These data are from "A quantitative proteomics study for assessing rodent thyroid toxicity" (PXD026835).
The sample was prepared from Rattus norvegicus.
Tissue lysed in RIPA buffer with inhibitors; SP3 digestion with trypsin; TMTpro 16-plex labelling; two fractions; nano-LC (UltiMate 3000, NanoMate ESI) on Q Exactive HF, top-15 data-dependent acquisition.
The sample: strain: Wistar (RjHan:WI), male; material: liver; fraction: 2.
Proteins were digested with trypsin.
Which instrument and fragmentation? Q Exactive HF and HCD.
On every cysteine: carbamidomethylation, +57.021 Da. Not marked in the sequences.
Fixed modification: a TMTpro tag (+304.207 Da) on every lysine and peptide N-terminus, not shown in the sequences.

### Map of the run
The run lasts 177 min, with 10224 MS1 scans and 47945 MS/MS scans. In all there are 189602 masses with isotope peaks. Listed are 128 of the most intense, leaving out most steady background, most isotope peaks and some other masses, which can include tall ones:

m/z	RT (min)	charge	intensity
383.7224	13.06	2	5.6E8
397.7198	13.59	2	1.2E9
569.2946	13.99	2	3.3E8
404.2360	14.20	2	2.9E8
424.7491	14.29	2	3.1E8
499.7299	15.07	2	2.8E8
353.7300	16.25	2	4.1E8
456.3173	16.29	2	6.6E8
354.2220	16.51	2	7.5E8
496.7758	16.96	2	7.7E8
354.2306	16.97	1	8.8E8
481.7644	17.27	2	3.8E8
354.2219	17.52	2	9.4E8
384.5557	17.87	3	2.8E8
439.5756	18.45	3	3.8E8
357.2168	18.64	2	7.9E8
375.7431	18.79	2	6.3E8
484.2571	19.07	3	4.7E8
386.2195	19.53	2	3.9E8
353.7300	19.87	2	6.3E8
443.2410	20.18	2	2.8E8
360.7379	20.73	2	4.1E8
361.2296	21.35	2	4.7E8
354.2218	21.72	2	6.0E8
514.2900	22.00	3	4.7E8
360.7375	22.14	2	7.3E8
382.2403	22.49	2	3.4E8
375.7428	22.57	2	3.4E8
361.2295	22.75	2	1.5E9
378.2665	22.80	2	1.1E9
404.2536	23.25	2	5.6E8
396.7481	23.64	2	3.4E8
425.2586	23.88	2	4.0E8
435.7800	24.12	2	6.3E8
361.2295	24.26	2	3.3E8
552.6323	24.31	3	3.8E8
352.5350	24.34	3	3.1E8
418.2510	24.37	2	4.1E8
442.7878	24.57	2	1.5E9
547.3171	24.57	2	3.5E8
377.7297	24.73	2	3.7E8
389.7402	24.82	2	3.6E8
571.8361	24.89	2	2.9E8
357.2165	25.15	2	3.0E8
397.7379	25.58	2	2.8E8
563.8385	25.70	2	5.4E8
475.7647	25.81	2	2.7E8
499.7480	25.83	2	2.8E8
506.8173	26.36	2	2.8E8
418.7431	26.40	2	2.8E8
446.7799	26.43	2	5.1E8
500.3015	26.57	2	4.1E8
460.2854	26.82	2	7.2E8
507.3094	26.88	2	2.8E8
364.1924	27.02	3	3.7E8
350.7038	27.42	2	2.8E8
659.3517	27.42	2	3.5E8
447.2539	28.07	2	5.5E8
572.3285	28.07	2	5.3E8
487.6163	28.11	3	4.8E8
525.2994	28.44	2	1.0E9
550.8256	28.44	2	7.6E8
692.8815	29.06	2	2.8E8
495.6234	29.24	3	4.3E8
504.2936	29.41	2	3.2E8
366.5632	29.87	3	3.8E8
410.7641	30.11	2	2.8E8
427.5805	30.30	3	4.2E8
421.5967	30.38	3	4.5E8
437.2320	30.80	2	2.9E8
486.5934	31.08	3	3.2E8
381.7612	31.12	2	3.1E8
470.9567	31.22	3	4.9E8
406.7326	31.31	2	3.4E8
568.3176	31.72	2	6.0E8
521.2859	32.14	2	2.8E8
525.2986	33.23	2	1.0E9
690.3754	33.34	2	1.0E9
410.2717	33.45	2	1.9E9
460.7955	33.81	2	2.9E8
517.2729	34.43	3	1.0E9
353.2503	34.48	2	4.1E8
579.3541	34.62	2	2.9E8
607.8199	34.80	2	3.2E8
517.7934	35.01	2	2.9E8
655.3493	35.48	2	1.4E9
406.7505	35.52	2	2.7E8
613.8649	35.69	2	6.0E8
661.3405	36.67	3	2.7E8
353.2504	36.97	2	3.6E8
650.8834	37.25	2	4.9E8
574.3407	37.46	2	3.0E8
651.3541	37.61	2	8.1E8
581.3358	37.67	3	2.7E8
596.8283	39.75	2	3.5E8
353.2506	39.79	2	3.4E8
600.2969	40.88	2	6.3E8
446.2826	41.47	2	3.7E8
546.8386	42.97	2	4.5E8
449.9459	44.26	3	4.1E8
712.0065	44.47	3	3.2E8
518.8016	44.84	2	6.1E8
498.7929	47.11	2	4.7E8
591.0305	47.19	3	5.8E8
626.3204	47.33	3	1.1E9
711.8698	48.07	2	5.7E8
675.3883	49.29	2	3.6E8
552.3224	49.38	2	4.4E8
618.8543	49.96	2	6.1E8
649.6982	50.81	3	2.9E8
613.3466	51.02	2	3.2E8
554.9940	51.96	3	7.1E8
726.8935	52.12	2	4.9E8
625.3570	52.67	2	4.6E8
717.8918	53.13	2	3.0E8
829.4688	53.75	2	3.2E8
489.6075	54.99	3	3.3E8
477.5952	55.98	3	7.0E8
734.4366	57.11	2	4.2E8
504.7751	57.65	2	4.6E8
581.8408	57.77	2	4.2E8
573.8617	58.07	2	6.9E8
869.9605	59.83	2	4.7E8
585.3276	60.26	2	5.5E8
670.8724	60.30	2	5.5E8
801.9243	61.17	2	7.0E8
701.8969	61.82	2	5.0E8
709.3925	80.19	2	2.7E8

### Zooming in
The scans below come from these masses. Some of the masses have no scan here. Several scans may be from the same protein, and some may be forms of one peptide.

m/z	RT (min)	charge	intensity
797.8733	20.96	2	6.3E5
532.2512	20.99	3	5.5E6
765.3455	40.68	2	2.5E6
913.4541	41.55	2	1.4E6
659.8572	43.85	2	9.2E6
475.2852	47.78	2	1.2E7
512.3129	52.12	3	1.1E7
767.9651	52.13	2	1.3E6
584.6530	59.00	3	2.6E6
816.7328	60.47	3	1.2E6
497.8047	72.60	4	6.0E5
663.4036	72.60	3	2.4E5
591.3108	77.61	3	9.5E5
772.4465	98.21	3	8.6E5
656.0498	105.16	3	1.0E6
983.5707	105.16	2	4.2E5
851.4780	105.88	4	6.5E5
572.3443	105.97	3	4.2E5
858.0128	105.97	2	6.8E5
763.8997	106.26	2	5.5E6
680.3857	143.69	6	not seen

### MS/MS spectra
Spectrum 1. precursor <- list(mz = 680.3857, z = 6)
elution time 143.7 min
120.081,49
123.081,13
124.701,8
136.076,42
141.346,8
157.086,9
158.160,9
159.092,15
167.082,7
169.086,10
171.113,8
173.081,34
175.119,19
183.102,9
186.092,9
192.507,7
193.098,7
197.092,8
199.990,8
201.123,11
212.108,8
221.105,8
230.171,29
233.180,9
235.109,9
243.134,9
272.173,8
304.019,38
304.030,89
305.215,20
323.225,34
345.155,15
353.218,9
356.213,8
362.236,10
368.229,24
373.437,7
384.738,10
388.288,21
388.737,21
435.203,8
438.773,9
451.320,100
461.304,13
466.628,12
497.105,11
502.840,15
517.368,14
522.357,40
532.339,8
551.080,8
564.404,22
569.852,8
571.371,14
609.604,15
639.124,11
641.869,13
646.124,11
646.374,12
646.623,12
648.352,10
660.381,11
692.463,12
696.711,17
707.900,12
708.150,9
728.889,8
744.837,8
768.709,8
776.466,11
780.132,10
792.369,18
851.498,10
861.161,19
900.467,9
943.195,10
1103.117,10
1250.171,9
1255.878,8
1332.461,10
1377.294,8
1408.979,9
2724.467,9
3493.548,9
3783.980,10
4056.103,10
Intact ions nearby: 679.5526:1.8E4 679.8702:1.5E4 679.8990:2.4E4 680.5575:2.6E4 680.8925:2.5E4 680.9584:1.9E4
Best hit: no reliable match

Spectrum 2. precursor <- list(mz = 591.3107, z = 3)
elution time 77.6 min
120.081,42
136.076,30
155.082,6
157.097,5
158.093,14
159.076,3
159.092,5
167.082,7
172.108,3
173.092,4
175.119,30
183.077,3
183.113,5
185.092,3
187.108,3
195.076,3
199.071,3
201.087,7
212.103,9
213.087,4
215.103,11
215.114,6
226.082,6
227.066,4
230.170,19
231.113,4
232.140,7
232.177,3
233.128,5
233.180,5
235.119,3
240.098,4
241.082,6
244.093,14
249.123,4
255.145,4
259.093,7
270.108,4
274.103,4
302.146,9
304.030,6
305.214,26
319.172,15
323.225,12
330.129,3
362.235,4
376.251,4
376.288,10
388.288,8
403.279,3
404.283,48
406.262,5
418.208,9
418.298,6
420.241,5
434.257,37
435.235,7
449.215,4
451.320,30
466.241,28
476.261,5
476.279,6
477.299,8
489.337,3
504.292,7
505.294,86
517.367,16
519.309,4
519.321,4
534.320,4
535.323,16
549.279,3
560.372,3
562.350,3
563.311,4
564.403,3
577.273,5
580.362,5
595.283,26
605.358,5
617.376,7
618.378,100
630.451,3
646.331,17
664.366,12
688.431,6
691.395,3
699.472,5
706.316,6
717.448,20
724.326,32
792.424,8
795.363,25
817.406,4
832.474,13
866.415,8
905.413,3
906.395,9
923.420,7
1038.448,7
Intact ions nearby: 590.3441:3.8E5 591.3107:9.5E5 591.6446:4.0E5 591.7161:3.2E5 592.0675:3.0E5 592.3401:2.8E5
Best hit: VMEQLGYPNPYR selected as M+1, firm, 99%
Fragment matches: [(136.076, "imm(Y)"), (158.093, "y1-17"), (175.119, "y1"), (305.214, "intact tag"), (376.288, "a1"), (404.283, "b1"), (418.208, "y3-17"), (435.235, "y3"), (535.323, "b2"), (549.279, "y4"), (646.331, "y5"), (664.366, "b3"), (792.424, "b4"), (866.415, "y7")]

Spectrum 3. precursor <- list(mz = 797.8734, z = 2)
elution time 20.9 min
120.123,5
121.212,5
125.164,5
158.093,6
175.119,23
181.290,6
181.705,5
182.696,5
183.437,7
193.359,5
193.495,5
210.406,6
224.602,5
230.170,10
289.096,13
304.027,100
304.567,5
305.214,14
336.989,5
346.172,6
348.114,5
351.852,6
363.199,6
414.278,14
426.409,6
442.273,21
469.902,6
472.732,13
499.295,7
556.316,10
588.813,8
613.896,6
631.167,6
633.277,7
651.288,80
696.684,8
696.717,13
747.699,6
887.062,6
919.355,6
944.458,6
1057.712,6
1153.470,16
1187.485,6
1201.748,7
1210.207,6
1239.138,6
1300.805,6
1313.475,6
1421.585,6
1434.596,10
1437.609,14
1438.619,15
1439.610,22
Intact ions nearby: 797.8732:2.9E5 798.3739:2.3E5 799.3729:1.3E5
Best hit: HGGICDCQTSR, firm, 99%
Fragment matches: [(158.093, "y1-17"), (175.119, "y1"), (305.214, "intact tag"), (346.172, "y3-17"), (363.199, "y3"), (414.278, "a1"), (442.273, "b1"), (472.732, "b6^2"), (499.295, "b2"), (556.316, "b3"), (633.277, "y5-18"), (651.288, "y5"), (944.458, "b6"), (1153.470, "y10")]

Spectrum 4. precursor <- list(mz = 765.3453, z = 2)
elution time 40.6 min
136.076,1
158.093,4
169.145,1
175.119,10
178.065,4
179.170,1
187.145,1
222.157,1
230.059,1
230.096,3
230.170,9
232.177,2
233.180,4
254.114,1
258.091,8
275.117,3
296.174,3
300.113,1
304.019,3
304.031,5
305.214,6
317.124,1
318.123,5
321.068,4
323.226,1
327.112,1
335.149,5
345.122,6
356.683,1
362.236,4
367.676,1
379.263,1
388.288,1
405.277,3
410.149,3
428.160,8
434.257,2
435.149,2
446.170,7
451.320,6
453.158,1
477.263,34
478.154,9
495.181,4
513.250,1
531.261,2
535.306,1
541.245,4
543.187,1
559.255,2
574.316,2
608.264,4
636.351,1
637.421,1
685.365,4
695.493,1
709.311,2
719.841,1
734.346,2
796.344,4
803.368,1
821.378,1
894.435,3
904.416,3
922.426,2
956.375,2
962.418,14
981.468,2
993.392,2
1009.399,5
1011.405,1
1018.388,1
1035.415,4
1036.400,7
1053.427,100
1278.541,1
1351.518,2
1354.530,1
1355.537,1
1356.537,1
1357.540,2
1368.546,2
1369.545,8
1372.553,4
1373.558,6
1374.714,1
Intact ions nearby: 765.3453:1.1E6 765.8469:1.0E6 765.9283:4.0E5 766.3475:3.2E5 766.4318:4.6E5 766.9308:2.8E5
Best hit: GDPCSTICCR, firm, 99%
Fragment matches: [(158.093, "y1-17"), (175.119, "y1"), (230.096, "internal-PC-28"), (258.091, "internal-PC"), (305.214, "intact tag"), (318.123, "y2-17"), (321.068, "internal-CC"), (327.112, "internal-PCS-18"), (335.149, "y2"), (345.122, "internal-PCS"), (362.236, "b1"), (446.170, "internal-PCST"), (477.263, "b2"), (478.154, "y3-17"), (495.181, "y3"), (559.255, "internal-PCSTI"), (574.316, "b3"), (608.264, "y4"), (709.311, "y5"), (734.346, "b4"), (796.344, "y6"), (803.368, "b5-18"), (821.378, "b5"), (904.416, "b6-18"), (922.426, "b6"), (956.375, "y7"), (1035.415, "y8-18"), (1036.400, "y8-17"), (1053.427, "y8")]
Likely co-fragmented peptide: ETTEESVK, charge 2, m/z 765.93; its peaks: y1 451.320, b2 535.306, b3 636.351, y3 637.421, b5 894.435, b6 981.468

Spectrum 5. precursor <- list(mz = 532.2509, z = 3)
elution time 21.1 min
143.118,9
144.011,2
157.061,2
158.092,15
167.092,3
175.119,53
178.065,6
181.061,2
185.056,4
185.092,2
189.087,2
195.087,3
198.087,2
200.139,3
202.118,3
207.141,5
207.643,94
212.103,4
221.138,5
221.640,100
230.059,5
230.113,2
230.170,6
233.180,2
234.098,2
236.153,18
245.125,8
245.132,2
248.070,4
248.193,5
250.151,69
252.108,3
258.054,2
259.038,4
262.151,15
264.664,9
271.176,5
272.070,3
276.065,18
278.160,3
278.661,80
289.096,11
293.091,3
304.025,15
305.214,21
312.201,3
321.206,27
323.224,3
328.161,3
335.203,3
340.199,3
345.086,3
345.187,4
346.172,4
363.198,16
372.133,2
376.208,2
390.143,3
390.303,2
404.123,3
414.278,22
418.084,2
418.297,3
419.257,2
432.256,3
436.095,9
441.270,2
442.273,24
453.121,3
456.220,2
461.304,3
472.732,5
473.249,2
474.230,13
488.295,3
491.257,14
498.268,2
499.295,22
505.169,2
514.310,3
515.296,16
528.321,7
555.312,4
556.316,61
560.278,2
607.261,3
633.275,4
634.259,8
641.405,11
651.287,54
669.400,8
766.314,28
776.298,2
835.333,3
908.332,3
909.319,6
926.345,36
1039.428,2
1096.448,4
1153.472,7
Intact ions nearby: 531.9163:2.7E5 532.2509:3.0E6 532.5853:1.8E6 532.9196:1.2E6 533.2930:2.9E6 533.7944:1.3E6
Same neutral mass as scan 3, at another charge and at about the same time. Recurring here: that scan's b1, b2, b3, b6^2, y1, y3, y5 and y10.
Best hit: HGGICDCQTSR, firm, 99%
Fragment matches: [(158.092, "y1-17"), (175.119, "y1"), (189.087, "internal-TS"), (202.118, "internal-QT-28"), (212.103, "internal-QT-18"), (221.640, "b1^2"), (230.113, "internal-QT"), (245.125, "y2-17"), (248.070, "internal-CD-28"), (250.151, "b2^2"), (262.151, "y2"), (276.065, "internal-CD"), (278.661, "b3^2"), (289.096, "internal-CQ"), (305.214, "intact tag"), (335.203, "b4^2"), (345.187, "y3-18"), (346.172, "y3-17"), (363.198, "y3"), (372.133, "internal-CQT-18"), (390.143, "internal-CQT"), (404.123, "internal-DCQ"), (414.278, "a1"), (436.095, "internal-CDC"), (442.273, "b1"), (472.732, "b6^2"), (473.249, "y4-18"), (474.230, "y4-17"), (491.257, "y4"), (499.295, "b2"), (505.169, "internal-DCQT"), (528.321, "a3"), (556.316, "b3"), (633.275, "y5-18"), (634.259, "y5-17"), (641.405, "a4"), (651.287, "y5"), (669.400, "b4"), (766.314, "y6"), (908.332, "y7-18"), (909.319, "y7-17"), (926.345, "y7"), (1039.428, "y8"), (1096.448, "y9"), (1153.472, "y10")]

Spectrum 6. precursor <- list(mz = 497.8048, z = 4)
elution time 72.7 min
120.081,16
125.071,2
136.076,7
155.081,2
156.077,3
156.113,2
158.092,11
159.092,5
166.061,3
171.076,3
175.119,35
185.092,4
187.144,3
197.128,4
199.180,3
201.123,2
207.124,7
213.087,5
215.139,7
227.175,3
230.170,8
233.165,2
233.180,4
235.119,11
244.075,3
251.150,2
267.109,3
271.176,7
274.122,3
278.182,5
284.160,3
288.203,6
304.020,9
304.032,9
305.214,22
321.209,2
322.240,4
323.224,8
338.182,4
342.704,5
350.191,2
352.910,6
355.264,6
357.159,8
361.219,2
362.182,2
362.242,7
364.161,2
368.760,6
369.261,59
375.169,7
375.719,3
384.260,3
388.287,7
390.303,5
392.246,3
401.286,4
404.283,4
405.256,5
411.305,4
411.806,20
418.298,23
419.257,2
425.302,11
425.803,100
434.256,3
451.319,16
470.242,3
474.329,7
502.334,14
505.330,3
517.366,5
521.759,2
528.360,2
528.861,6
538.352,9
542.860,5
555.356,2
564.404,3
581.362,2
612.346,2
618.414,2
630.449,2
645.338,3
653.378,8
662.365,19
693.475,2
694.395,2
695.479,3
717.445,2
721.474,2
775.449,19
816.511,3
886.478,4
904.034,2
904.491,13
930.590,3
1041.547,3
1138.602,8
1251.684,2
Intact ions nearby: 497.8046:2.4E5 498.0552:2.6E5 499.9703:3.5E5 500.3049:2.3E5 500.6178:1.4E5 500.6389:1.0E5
Best hit: KLPHELCTLIR, firm, 99%
Fragment matches: [(158.092, "y1-17"), (175.119, "y1"), (187.144, "internal-TL-28"), (197.128, "internal-TL-18"), (199.180, "internal-LI-28"), (207.124, "internal-PH-28"), (215.139, "internal-TL"), (227.175, "internal-LI"), (235.119, "internal-PH"), (267.109, "internal-HE"), (271.176, "y2-17"), (274.122, "internal-LC"), (288.203, "y2"), (305.214, "intact tag"), (357.159, "internal-LCT-18"), (362.242, "b4^3"), (364.161, "internal-PHE"), (369.261, "b1^2"), (375.169, "internal-LCT"), (384.260, "y3-17"), (401.286, "y3"), (405.256, "b5^3"), (425.803, "b2^2"), (474.329, "b3^2"), (502.334, "y4"), (542.860, "b4^2"), (645.338, "y5-17"), (662.365, "y5"), (775.449, "y6"), (886.478, "y7-18"), (904.491, "y7"), (1041.547, "y8"), (1138.602, "y9"), (1251.684, "y10")]

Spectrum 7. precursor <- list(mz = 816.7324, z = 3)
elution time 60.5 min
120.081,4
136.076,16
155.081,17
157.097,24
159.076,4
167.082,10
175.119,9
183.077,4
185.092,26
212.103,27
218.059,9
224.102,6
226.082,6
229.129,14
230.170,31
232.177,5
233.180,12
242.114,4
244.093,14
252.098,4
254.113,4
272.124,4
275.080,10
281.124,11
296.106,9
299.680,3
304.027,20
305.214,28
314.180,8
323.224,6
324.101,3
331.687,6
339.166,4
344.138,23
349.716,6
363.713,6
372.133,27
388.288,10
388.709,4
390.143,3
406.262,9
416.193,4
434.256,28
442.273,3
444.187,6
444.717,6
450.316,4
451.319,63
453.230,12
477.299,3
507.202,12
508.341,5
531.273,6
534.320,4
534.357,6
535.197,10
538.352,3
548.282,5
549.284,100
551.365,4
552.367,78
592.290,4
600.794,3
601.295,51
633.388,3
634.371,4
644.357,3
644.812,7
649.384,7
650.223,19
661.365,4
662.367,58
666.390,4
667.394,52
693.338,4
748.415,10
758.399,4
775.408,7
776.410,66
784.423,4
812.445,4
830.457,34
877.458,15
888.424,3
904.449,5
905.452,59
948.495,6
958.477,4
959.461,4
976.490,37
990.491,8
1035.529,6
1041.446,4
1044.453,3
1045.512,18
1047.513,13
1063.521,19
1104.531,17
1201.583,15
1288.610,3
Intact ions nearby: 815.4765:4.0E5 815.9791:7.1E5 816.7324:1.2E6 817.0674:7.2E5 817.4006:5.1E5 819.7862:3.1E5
Best hit: EDLNEASPSPGGCYDTK, firm, 99%
Fragment matches: [(136.076, "imm(Y)"), (155.081, "internal-PG"), (157.097, "internal-SP-28"), (159.076, "internal-AS"), (167.082, "internal-SP-18"), (185.092, "internal-SP"), (212.103, "internal-PGG"), (218.059, "internal-GC"), (224.102, "internal-SPG-18"), (226.082, "internal-NE-18"), (242.114, "internal-SPG"), (244.093, "internal-NE"), (254.113, "internal-SPS-18"), (272.124, "internal-SPS"), (275.080, "internal-GGC"), (296.106, "internal-CY-28"), (305.214, "intact tag"), (324.101, "internal-CY"), (339.166, "internal-PSPG"), (372.133, "internal-PGGC"), (406.262, "a1"), (434.256, "b1"), (451.319, "y1"), (531.273, "b2-18"), (534.357, "y2-18"), (535.197, "internal-PGGCY"), (549.284, "b2"), (552.367, "y2"), (592.290, "y8-18^2"), (601.295, "y8^2"), (634.371, "a3"), (644.357, "b3-18"), (644.812, "y9^2"), (649.384, "y3-18"), (650.223, "internal-PGGCYD"), (662.367, "b3"), (667.394, "y3"), (693.338, "y10^2"), (748.415, "a4"), (758.399, "b4-18"), (776.410, "b4"), (812.445, "y4-18"), (830.457, "y4"), (877.458, "a5"), (888.424, "b5-17"), (905.452, "b5"), (948.495, "a6"), (958.477, "b6-18"), (959.461, "b6-17"), (976.490, "b6"), (990.491, "y5"), (1035.529, "a7"), (1045.512, "b7-18"), (1047.513, "y6"), (1063.521, "b7"), (1104.531, "y7"), (1201.583, "y8"), (1288.610, "y9")]

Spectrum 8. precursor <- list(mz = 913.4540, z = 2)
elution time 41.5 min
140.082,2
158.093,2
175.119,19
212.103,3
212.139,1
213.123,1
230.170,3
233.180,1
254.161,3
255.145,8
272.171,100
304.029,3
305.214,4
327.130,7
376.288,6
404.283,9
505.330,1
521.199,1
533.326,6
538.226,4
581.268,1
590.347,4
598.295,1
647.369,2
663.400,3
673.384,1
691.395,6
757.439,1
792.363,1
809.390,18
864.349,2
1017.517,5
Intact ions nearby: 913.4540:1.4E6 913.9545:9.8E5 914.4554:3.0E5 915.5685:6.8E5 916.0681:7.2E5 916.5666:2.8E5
Best hit: VEGTPNDPNPNDPR, firm, 99%
Fragment matches: [(158.093, "y1-17"), (175.119, "y1"), (212.103, "internal-PN"), (254.161, "y2-18"), (255.145, "y2-17"), (272.171, "y2"), (305.214, "intact tag"), (327.130, "internal-PND"), (376.288, "a1"), (404.283, "b1"), (505.330, "a2"), (533.326, "b2"), (538.226, "internal-PNDPN"), (581.268, "y5-17"), (590.347, "b3"), (598.295, "y5"), (663.400, "a4"), (673.384, "b4-18"), (691.395, "b4"), (792.363, "y7-17"), (809.390, "y7"), (1017.517, "b7")]

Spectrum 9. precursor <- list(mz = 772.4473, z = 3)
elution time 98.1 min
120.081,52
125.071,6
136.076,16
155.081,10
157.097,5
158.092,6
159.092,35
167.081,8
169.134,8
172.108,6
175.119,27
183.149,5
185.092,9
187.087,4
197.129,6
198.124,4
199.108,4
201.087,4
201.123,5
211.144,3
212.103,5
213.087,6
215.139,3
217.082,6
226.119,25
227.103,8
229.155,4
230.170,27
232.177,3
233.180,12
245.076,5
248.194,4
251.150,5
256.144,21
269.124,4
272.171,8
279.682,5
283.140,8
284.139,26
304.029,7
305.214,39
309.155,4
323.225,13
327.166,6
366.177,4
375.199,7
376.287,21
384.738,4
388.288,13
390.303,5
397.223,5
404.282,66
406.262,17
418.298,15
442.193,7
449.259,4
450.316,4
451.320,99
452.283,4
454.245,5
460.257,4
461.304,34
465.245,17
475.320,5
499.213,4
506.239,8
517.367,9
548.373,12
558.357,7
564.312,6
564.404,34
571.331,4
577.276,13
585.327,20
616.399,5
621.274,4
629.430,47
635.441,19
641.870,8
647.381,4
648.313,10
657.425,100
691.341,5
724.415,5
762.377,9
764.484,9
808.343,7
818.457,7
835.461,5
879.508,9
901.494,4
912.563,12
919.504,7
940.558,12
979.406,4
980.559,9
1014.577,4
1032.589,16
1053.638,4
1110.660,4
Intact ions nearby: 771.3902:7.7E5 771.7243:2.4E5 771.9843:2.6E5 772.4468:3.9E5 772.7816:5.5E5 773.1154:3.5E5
Best hit: VGPVPWLGPQTDEAIK, firm, 99%
Fragment matches: [(159.092, "imm(W)"), (283.140, "internal-GPQ"), (305.214, "intact tag"), (309.155, "internal-PQT-18"), (327.166, "internal-PQT"), (376.287, "a1"), (397.223, "internal-PWL"), (404.282, "b1"), (442.193, "internal-PQTD"), (451.320, "y1"), (454.245, "internal-PWLG"), (461.304, "b2"), (558.357, "b3"), (564.404, "y2"), (629.430, "a4"), (635.441, "y3"), (657.425, "b4"), (764.484, "y4"), (879.508, "y5"), (912.563, "a6"), (919.504, "y14-17^2"), (940.558, "b6"), (980.559, "y6"), (1053.638, "b7"), (1110.660, "b8")]

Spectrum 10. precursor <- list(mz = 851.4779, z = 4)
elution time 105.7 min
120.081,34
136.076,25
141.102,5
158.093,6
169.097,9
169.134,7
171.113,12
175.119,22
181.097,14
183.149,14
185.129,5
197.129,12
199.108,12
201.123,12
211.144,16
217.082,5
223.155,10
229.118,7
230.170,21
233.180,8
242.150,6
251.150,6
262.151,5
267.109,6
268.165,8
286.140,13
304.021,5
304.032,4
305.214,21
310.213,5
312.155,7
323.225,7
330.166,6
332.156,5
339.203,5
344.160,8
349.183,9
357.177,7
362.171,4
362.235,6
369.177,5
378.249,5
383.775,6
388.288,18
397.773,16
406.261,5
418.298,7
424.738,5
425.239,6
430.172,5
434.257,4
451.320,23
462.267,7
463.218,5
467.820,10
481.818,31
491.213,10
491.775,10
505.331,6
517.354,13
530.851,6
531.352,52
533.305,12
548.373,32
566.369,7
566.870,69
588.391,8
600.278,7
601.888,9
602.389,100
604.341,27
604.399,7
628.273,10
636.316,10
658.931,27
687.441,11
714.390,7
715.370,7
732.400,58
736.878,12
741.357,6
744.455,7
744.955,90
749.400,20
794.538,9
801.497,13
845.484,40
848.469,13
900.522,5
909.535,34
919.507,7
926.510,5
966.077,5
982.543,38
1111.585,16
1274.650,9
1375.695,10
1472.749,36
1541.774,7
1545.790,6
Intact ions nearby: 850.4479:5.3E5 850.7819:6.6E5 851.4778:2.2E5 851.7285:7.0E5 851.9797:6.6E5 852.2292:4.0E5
Best hit: GKPAVAALGDLTDLPTYEHIQAALSSR, firm, 99%
Fragment matches: [(136.076, "imm(Y)"), (141.102, "internal-PA-28"), (158.093, "y1-17"), (169.097, "internal-PA"), (171.113, "internal-AV"), (175.119, "y1"), (181.097, "internal-PT-18"), (183.149, "internal-LP-28"), (185.129, "internal-AL"), (199.108, "internal-PT"), (201.123, "internal-LS"), (211.144, "internal-LP"), (217.082, "internal-TD"), (223.155, "internal-HI-28"), (229.118, "internal-DL"), (242.150, "internal-IQ"), (251.150, "internal-HI"), (262.151, "y2"), (267.109, "internal-EH"), (268.165, "internal-PAV"), (286.140, "internal-LGD"), (305.214, "intact tag"), (312.155, "internal-DLT-18"), (330.166, "internal-DLT"), (332.156, "y3-17"), (339.203, "internal-PAVA"), (344.160, "internal-PTY-18"), (349.183, "y3"), (357.177, "internal-ALGD"), (362.171, "internal-PTY"), (362.235, "b1"), (397.773, "b2^2"), (430.172, "internal-YEH"), (462.267, "y4"), (481.818, "b4^2"), (491.213, "internal-PTYE"), (491.775, "y9^2"), (531.352, "b5^2"), (533.305, "y5"), (566.870, "b6^2"), (602.389, "b7^2"), (604.341, "y6"), (628.273, "internal-PTYEH"), (658.931, "b8^2"), (687.441, "b9^2"), (714.390, "y7-18"), (715.370, "y7-17"), (732.400, "y7"), (736.878, "y13^2"), (741.357, "internal-PTYEHI"), (744.955, "b10^2"), (794.538, "b2"), (801.497, "b11^2"), (845.484, "y8"), (900.522, "b13-18^2"), (909.535, "b13^2"), (966.077, "b14^2"), (982.543, "y9"), (1111.585, "y10"), (1274.650, "y11"), (1375.695, "y12"), (1472.749, "y13")]

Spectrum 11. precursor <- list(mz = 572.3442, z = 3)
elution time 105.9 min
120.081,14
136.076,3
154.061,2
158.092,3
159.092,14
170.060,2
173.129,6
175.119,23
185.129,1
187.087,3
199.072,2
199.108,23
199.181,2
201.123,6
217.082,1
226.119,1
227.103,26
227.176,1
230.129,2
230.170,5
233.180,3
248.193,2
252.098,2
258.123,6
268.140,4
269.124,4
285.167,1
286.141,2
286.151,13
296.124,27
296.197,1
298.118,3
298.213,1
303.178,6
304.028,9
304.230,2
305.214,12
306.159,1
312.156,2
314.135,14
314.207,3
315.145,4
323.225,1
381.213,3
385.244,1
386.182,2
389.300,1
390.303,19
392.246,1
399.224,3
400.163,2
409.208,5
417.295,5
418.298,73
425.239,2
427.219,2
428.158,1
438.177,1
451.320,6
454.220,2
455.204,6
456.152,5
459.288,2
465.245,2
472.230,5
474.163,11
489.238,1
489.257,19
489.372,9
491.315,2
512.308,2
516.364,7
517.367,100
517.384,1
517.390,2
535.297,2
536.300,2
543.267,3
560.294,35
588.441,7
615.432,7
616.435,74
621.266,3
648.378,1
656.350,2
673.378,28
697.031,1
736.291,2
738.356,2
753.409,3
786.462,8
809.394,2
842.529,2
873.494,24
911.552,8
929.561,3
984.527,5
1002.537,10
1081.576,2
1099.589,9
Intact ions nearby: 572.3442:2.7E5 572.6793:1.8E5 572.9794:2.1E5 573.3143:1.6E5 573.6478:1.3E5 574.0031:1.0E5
Best hit: LVVPESLLAWQR, firm, 99%
Fragment matches: [(158.092, "y1-17"), (159.092, "imm(W)"), (173.129, "internal-SL-28"), (175.119, "y1"), (185.129, "internal-LA"), (199.072, "internal-ES-18"), (199.108, "internal-PE-28"), (199.181, "internal-LL-28"), (201.123, "internal-SL"), (217.082, "internal-ES"), (227.103, "internal-PE"), (227.176, "internal-LL"), (230.129, "internal-AW-28"), (258.123, "internal-AW"), (285.167, "y2-18"), (286.151, "y2-17"), (296.124, "internal-PES-18"), (296.197, "internal-VVP"), (298.213, "internal-LLA"), (303.178, "y2"), (305.214, "intact tag"), (314.135, "internal-PES"), (314.207, "internal-SLL"), (315.145, "internal-WQ"), (385.244, "internal-SLLA"), (386.182, "internal-AWQ"), (390.303, "a1"), (418.298, "b1"), (425.239, "internal-VVPE"), (427.219, "internal-PESL"), (472.230, "y3-17"), (489.257, "y3"), (489.372, "a2"), (517.367, "b2"), (543.267, "y4-17"), (560.294, "y4"), (588.441, "a3"), (616.435, "b3"), (656.350, "y5-17"), (673.378, "y5"), (786.462, "y6"), (842.529, "b5"), (873.494, "y7"), (911.552, "b6-18"), (929.561, "b6"), (984.527, "y8-18"), (1002.537, "y8"), (1081.576, "y9-18"), (1099.589, "y9")]

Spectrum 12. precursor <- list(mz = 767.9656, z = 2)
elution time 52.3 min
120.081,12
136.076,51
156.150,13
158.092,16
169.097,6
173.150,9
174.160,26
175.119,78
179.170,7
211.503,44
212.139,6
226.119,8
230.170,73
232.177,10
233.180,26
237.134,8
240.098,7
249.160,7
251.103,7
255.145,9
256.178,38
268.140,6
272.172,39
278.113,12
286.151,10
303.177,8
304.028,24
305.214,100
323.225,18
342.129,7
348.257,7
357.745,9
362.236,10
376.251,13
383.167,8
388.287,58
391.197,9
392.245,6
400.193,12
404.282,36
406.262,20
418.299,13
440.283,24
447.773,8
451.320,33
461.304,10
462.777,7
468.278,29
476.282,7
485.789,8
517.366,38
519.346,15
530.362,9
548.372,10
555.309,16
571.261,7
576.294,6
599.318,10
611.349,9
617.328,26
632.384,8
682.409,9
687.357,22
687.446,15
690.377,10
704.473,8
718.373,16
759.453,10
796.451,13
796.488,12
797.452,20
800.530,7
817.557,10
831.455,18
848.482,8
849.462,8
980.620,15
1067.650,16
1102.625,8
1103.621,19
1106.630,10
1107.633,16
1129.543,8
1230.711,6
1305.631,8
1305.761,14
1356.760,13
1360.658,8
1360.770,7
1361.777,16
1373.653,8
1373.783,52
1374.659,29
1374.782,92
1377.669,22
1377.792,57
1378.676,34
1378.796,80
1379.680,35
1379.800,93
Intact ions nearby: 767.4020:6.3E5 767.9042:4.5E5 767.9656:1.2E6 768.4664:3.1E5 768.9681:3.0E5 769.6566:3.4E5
Best hit: YSYLKPR, firm, 99%
Fragment matches: [(136.076, "imm(Y)"), (158.092, "y1-17"), (175.119, "y1"), (255.145, "y2-17"), (272.172, "y2"), (305.214, "intact tag"), (440.283, "a1"), (468.278, "b1"), (555.309, "b2"), (632.384, "b5^2"), (687.446, "y3-17"), (690.377, "a3"), (704.473, "y3"), (718.373, "b3"), (759.453, "prec-17^2"), (800.530, "y4-17"), (817.557, "y4"), (831.455, "b4"), (980.620, "y5"), (1067.650, "y6")]

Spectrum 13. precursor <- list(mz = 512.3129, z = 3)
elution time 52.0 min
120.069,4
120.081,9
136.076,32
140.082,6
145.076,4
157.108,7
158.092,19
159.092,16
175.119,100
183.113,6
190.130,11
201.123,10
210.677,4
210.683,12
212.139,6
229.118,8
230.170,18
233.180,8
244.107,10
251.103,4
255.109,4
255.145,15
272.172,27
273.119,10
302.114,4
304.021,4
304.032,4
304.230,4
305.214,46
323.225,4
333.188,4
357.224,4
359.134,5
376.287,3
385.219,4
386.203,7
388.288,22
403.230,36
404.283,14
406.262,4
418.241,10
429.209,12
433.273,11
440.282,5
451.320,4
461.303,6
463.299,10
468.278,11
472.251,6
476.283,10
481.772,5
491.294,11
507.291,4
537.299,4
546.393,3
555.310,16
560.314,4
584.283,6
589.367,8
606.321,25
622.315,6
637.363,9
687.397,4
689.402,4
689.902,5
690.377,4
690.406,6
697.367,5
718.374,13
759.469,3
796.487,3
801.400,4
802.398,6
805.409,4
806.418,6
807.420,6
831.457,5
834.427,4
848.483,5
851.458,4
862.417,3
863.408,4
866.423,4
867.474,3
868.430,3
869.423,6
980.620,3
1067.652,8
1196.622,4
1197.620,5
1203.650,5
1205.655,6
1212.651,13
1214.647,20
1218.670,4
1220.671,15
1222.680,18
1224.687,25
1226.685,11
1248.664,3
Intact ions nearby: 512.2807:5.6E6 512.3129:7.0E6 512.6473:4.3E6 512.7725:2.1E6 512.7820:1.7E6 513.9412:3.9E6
Same neutral mass as scan 12, at another charge and at about the same time. Shared peaks include scan 12's b1, b2, b3, b4, y1, y2, y5 and y6.
Best hit: YSYLKPR, firm, 99%
Fragment matches: [(136.076, "imm(Y)"), (157.108, "y1-18"), (158.092, "y1-17"), (175.119, "y1"), (255.145, "y2-17"), (272.172, "y2"), (305.214, "intact tag"), (440.282, "a1"), (468.278, "b1"), (537.299, "b2-18"), (555.310, "b2"), (690.377, "a3"), (718.374, "b3"), (796.487, "internal-SYLK"), (831.457, "b4"), (980.620, "y5"), (1067.652, "y6")]

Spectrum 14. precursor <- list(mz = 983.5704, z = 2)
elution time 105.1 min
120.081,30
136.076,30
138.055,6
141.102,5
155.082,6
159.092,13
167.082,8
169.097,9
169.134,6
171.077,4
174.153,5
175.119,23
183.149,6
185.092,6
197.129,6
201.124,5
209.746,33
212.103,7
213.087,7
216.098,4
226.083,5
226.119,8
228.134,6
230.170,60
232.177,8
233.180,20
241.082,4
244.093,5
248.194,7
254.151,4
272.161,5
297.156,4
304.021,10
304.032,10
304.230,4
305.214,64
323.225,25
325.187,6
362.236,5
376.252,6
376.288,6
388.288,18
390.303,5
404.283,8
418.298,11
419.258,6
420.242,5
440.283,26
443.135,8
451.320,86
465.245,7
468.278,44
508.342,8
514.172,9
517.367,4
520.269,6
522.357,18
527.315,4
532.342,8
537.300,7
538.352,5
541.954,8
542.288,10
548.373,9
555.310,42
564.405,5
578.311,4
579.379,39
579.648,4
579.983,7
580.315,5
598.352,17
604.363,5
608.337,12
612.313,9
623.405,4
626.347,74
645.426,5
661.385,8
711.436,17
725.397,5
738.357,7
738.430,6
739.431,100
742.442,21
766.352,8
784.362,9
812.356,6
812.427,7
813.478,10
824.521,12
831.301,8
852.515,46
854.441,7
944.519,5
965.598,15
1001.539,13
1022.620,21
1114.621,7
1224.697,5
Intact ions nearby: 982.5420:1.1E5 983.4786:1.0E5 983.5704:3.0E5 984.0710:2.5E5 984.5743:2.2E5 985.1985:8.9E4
Best hit: YSALILGMAYGAK, firm, 99%
Fragment matches: [(136.076, "imm(Y)"), (254.151, "internal-SAL-18"), (272.161, "internal-SAL"), (305.214, "intact tag"), (440.283, "a1"), (451.320, "y1"), (468.278, "b1"), (522.357, "y2"), (527.315, "a2"), (537.300, "b2-18"), (555.310, "b2"), (579.379, "y3"), (598.352, "a3"), (608.337, "b3-18"), (626.347, "b3"), (711.436, "a4"), (739.431, "b4"), (742.442, "y4"), (813.478, "y5"), (824.521, "a5"), (852.515, "b5"), (944.519, "y6"), (965.598, "b6"), (1001.539, "y7"), (1022.620, "b7"), (1114.621, "y8"), (1224.697, "b9")]

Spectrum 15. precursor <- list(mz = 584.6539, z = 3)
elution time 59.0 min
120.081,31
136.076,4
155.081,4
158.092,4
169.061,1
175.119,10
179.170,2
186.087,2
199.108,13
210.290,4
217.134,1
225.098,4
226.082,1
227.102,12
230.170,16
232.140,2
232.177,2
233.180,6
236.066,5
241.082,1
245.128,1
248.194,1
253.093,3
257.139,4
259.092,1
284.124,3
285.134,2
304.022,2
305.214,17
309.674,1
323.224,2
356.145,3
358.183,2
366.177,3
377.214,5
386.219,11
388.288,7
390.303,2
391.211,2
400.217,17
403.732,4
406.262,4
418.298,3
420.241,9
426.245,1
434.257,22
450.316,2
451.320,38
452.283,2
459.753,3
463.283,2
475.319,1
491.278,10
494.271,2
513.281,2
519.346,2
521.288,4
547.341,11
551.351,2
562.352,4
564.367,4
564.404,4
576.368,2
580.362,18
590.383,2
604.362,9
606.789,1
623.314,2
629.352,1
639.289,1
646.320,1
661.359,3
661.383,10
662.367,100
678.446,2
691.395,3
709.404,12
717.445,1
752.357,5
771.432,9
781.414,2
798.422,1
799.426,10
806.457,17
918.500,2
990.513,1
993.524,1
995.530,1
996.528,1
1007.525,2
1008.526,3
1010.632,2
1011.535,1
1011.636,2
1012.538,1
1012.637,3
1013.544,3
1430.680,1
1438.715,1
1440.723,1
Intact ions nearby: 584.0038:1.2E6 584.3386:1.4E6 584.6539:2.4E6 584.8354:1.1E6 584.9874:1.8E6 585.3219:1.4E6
Best hit: ELDHFPEEK, firm, 99%
Fragment matches: [(120.081, "imm(F)"), (199.108, "internal-PE-28"), (217.134, "internal-FP-28"), (225.098, "internal-DH-28"), (227.102, "internal-PE"), (241.082, "internal-EE-18"), (245.128, "internal-FP"), (253.093, "internal-DH"), (257.139, "internal-HF-28"), (259.092, "internal-EE"), (285.134, "internal-HF"), (305.214, "intact tag"), (356.145, "internal-PEE"), (366.177, "internal-LDH"), (391.211, "b4-18^2"), (400.217, "b4^2"), (403.732, "y4^2"), (406.262, "a1"), (434.257, "b1"), (451.320, "y1"), (519.346, "a2"), (547.341, "b2"), (562.352, "y2-18"), (580.362, "y2"), (662.367, "b3"), (691.395, "y3-18"), (709.404, "y3"), (771.432, "a4"), (781.414, "b4-18"), (799.426, "b4"), (806.457, "y4")]

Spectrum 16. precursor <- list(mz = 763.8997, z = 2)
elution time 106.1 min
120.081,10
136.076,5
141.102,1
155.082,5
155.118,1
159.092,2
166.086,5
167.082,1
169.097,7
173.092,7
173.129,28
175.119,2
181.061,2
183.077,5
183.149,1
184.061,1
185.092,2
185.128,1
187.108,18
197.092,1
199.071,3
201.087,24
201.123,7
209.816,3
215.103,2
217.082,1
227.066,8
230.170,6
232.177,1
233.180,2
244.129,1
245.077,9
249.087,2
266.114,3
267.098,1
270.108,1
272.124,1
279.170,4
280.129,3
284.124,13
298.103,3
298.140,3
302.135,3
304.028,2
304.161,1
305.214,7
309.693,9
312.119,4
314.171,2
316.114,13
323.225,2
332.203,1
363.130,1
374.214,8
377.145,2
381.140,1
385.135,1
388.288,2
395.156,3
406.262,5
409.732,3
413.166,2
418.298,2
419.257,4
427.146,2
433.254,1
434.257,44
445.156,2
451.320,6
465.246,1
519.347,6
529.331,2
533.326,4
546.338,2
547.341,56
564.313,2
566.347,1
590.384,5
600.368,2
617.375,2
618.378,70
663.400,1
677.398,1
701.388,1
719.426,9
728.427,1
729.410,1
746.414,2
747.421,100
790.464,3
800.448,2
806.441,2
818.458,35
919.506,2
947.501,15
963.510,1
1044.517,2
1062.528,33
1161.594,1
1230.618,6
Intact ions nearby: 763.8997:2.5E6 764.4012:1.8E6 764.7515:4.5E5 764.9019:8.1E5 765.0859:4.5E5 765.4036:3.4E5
Best hit: ELAEAEDVSIF, firm, 99%
Fragment matches: [(120.081, "imm(F)"), (166.086, "y1"), (169.097, "internal-VS-18"), (173.092, "internal-AE-28"), (173.129, "internal-SI-28"), (183.077, "internal-AE-18"), (185.128, "internal-LA"), (187.108, "internal-VS"), (201.087, "internal-AE"), (201.123, "internal-SI"), (215.103, "internal-DV"), (217.082, "internal-ED-28"), (227.066, "internal-ED-18"), (245.077, "internal-ED"), (272.124, "internal-AEA"), (279.170, "y2"), (284.124, "internal-DVS-18"), (298.103, "internal-AED-18"), (302.135, "internal-DVS"), (305.214, "intact tag"), (314.171, "internal-LAE"), (316.114, "internal-AED"), (406.262, "a1"), (434.257, "b1"), (445.156, "internal-EAED"), (519.347, "a2"), (529.331, "b2-18"), (547.341, "b2"), (590.384, "a3"), (600.368, "b3-18"), (618.378, "b3"), (719.426, "a4"), (729.410, "b4-18"), (747.421, "b4"), (790.464, "a5"), (800.448, "b5-18"), (818.458, "b5"), (919.506, "a6"), (947.501, "b6"), (1044.517, "b7-18"), (1062.528, "b7"), (1161.594, "b8"), (1230.618, "b9-18")]

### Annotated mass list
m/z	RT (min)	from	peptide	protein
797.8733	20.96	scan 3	HGGICDCQTSR	Pmpca
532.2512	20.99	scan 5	HGGICDCQTSR	Pmpca
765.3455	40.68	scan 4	GDPCSTICCR	Plbd1
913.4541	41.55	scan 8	VEGTPNDPNPNDPR	Gmppa
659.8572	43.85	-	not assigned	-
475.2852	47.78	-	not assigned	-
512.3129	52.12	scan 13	YSYLKPR	Atp5me
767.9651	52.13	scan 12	YSYLKPR	Atp5me
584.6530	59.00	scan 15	ELDHFPEEK	Fech
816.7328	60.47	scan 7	EDLNEASPSPGGCYDTK	Plbd1
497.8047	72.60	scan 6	KLPHELCTLIR	Pmpca
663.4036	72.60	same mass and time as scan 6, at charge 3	KLPHELCTLIR	Pmpca
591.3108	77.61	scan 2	VMEQLGYPNPYR selected as M+1	Fech
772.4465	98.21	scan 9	VGPVPWLGPQTDEAIK	Fech
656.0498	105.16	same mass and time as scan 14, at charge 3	YSALILGMAYGAK	Atp5me
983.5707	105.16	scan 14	YSALILGMAYGAK	Atp5me
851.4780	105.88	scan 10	GKPAVAALGDLTDLPTYEHIQAALSSR	Pmpca
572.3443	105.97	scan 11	LVVPESLLAWQR	Plbd1
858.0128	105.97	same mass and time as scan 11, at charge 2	LVVPESLLAWQR	Plbd1
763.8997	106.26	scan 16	ELAEAEDVSIF	Atp5me
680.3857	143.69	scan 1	not assigned	-

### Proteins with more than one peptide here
- Scans 2, 9 and 15: 3 peptides of Ferrochelatase (Fech, A0A8I6GEM4). These scans cover residues 274-282, 317-328 and 335-350 of its 453 residues.
- Scans 3, 5, 6 and 10: 3 peptides of Mitochondrial-processing peptidase subunit alpha (Pmpca, P20069). These scans cover residues 135-145, 459-469 and 486-512 of its 524 residues.
- Scans 4, 7 and 11: 3 peptides of Phospholipase B-like 1 (Plbd1, Q5U2V4). These scans cover residues 315-326 and 468-494 of its 550 residues.
- Scans 12, 13, 14 and 16: 3 peptides of ATP synthase F(0) complex subunit e, mitochondrial (Atp5me, P29419). These scans cover residues 16-28, 30-36 and 60-70 of its 71 residues.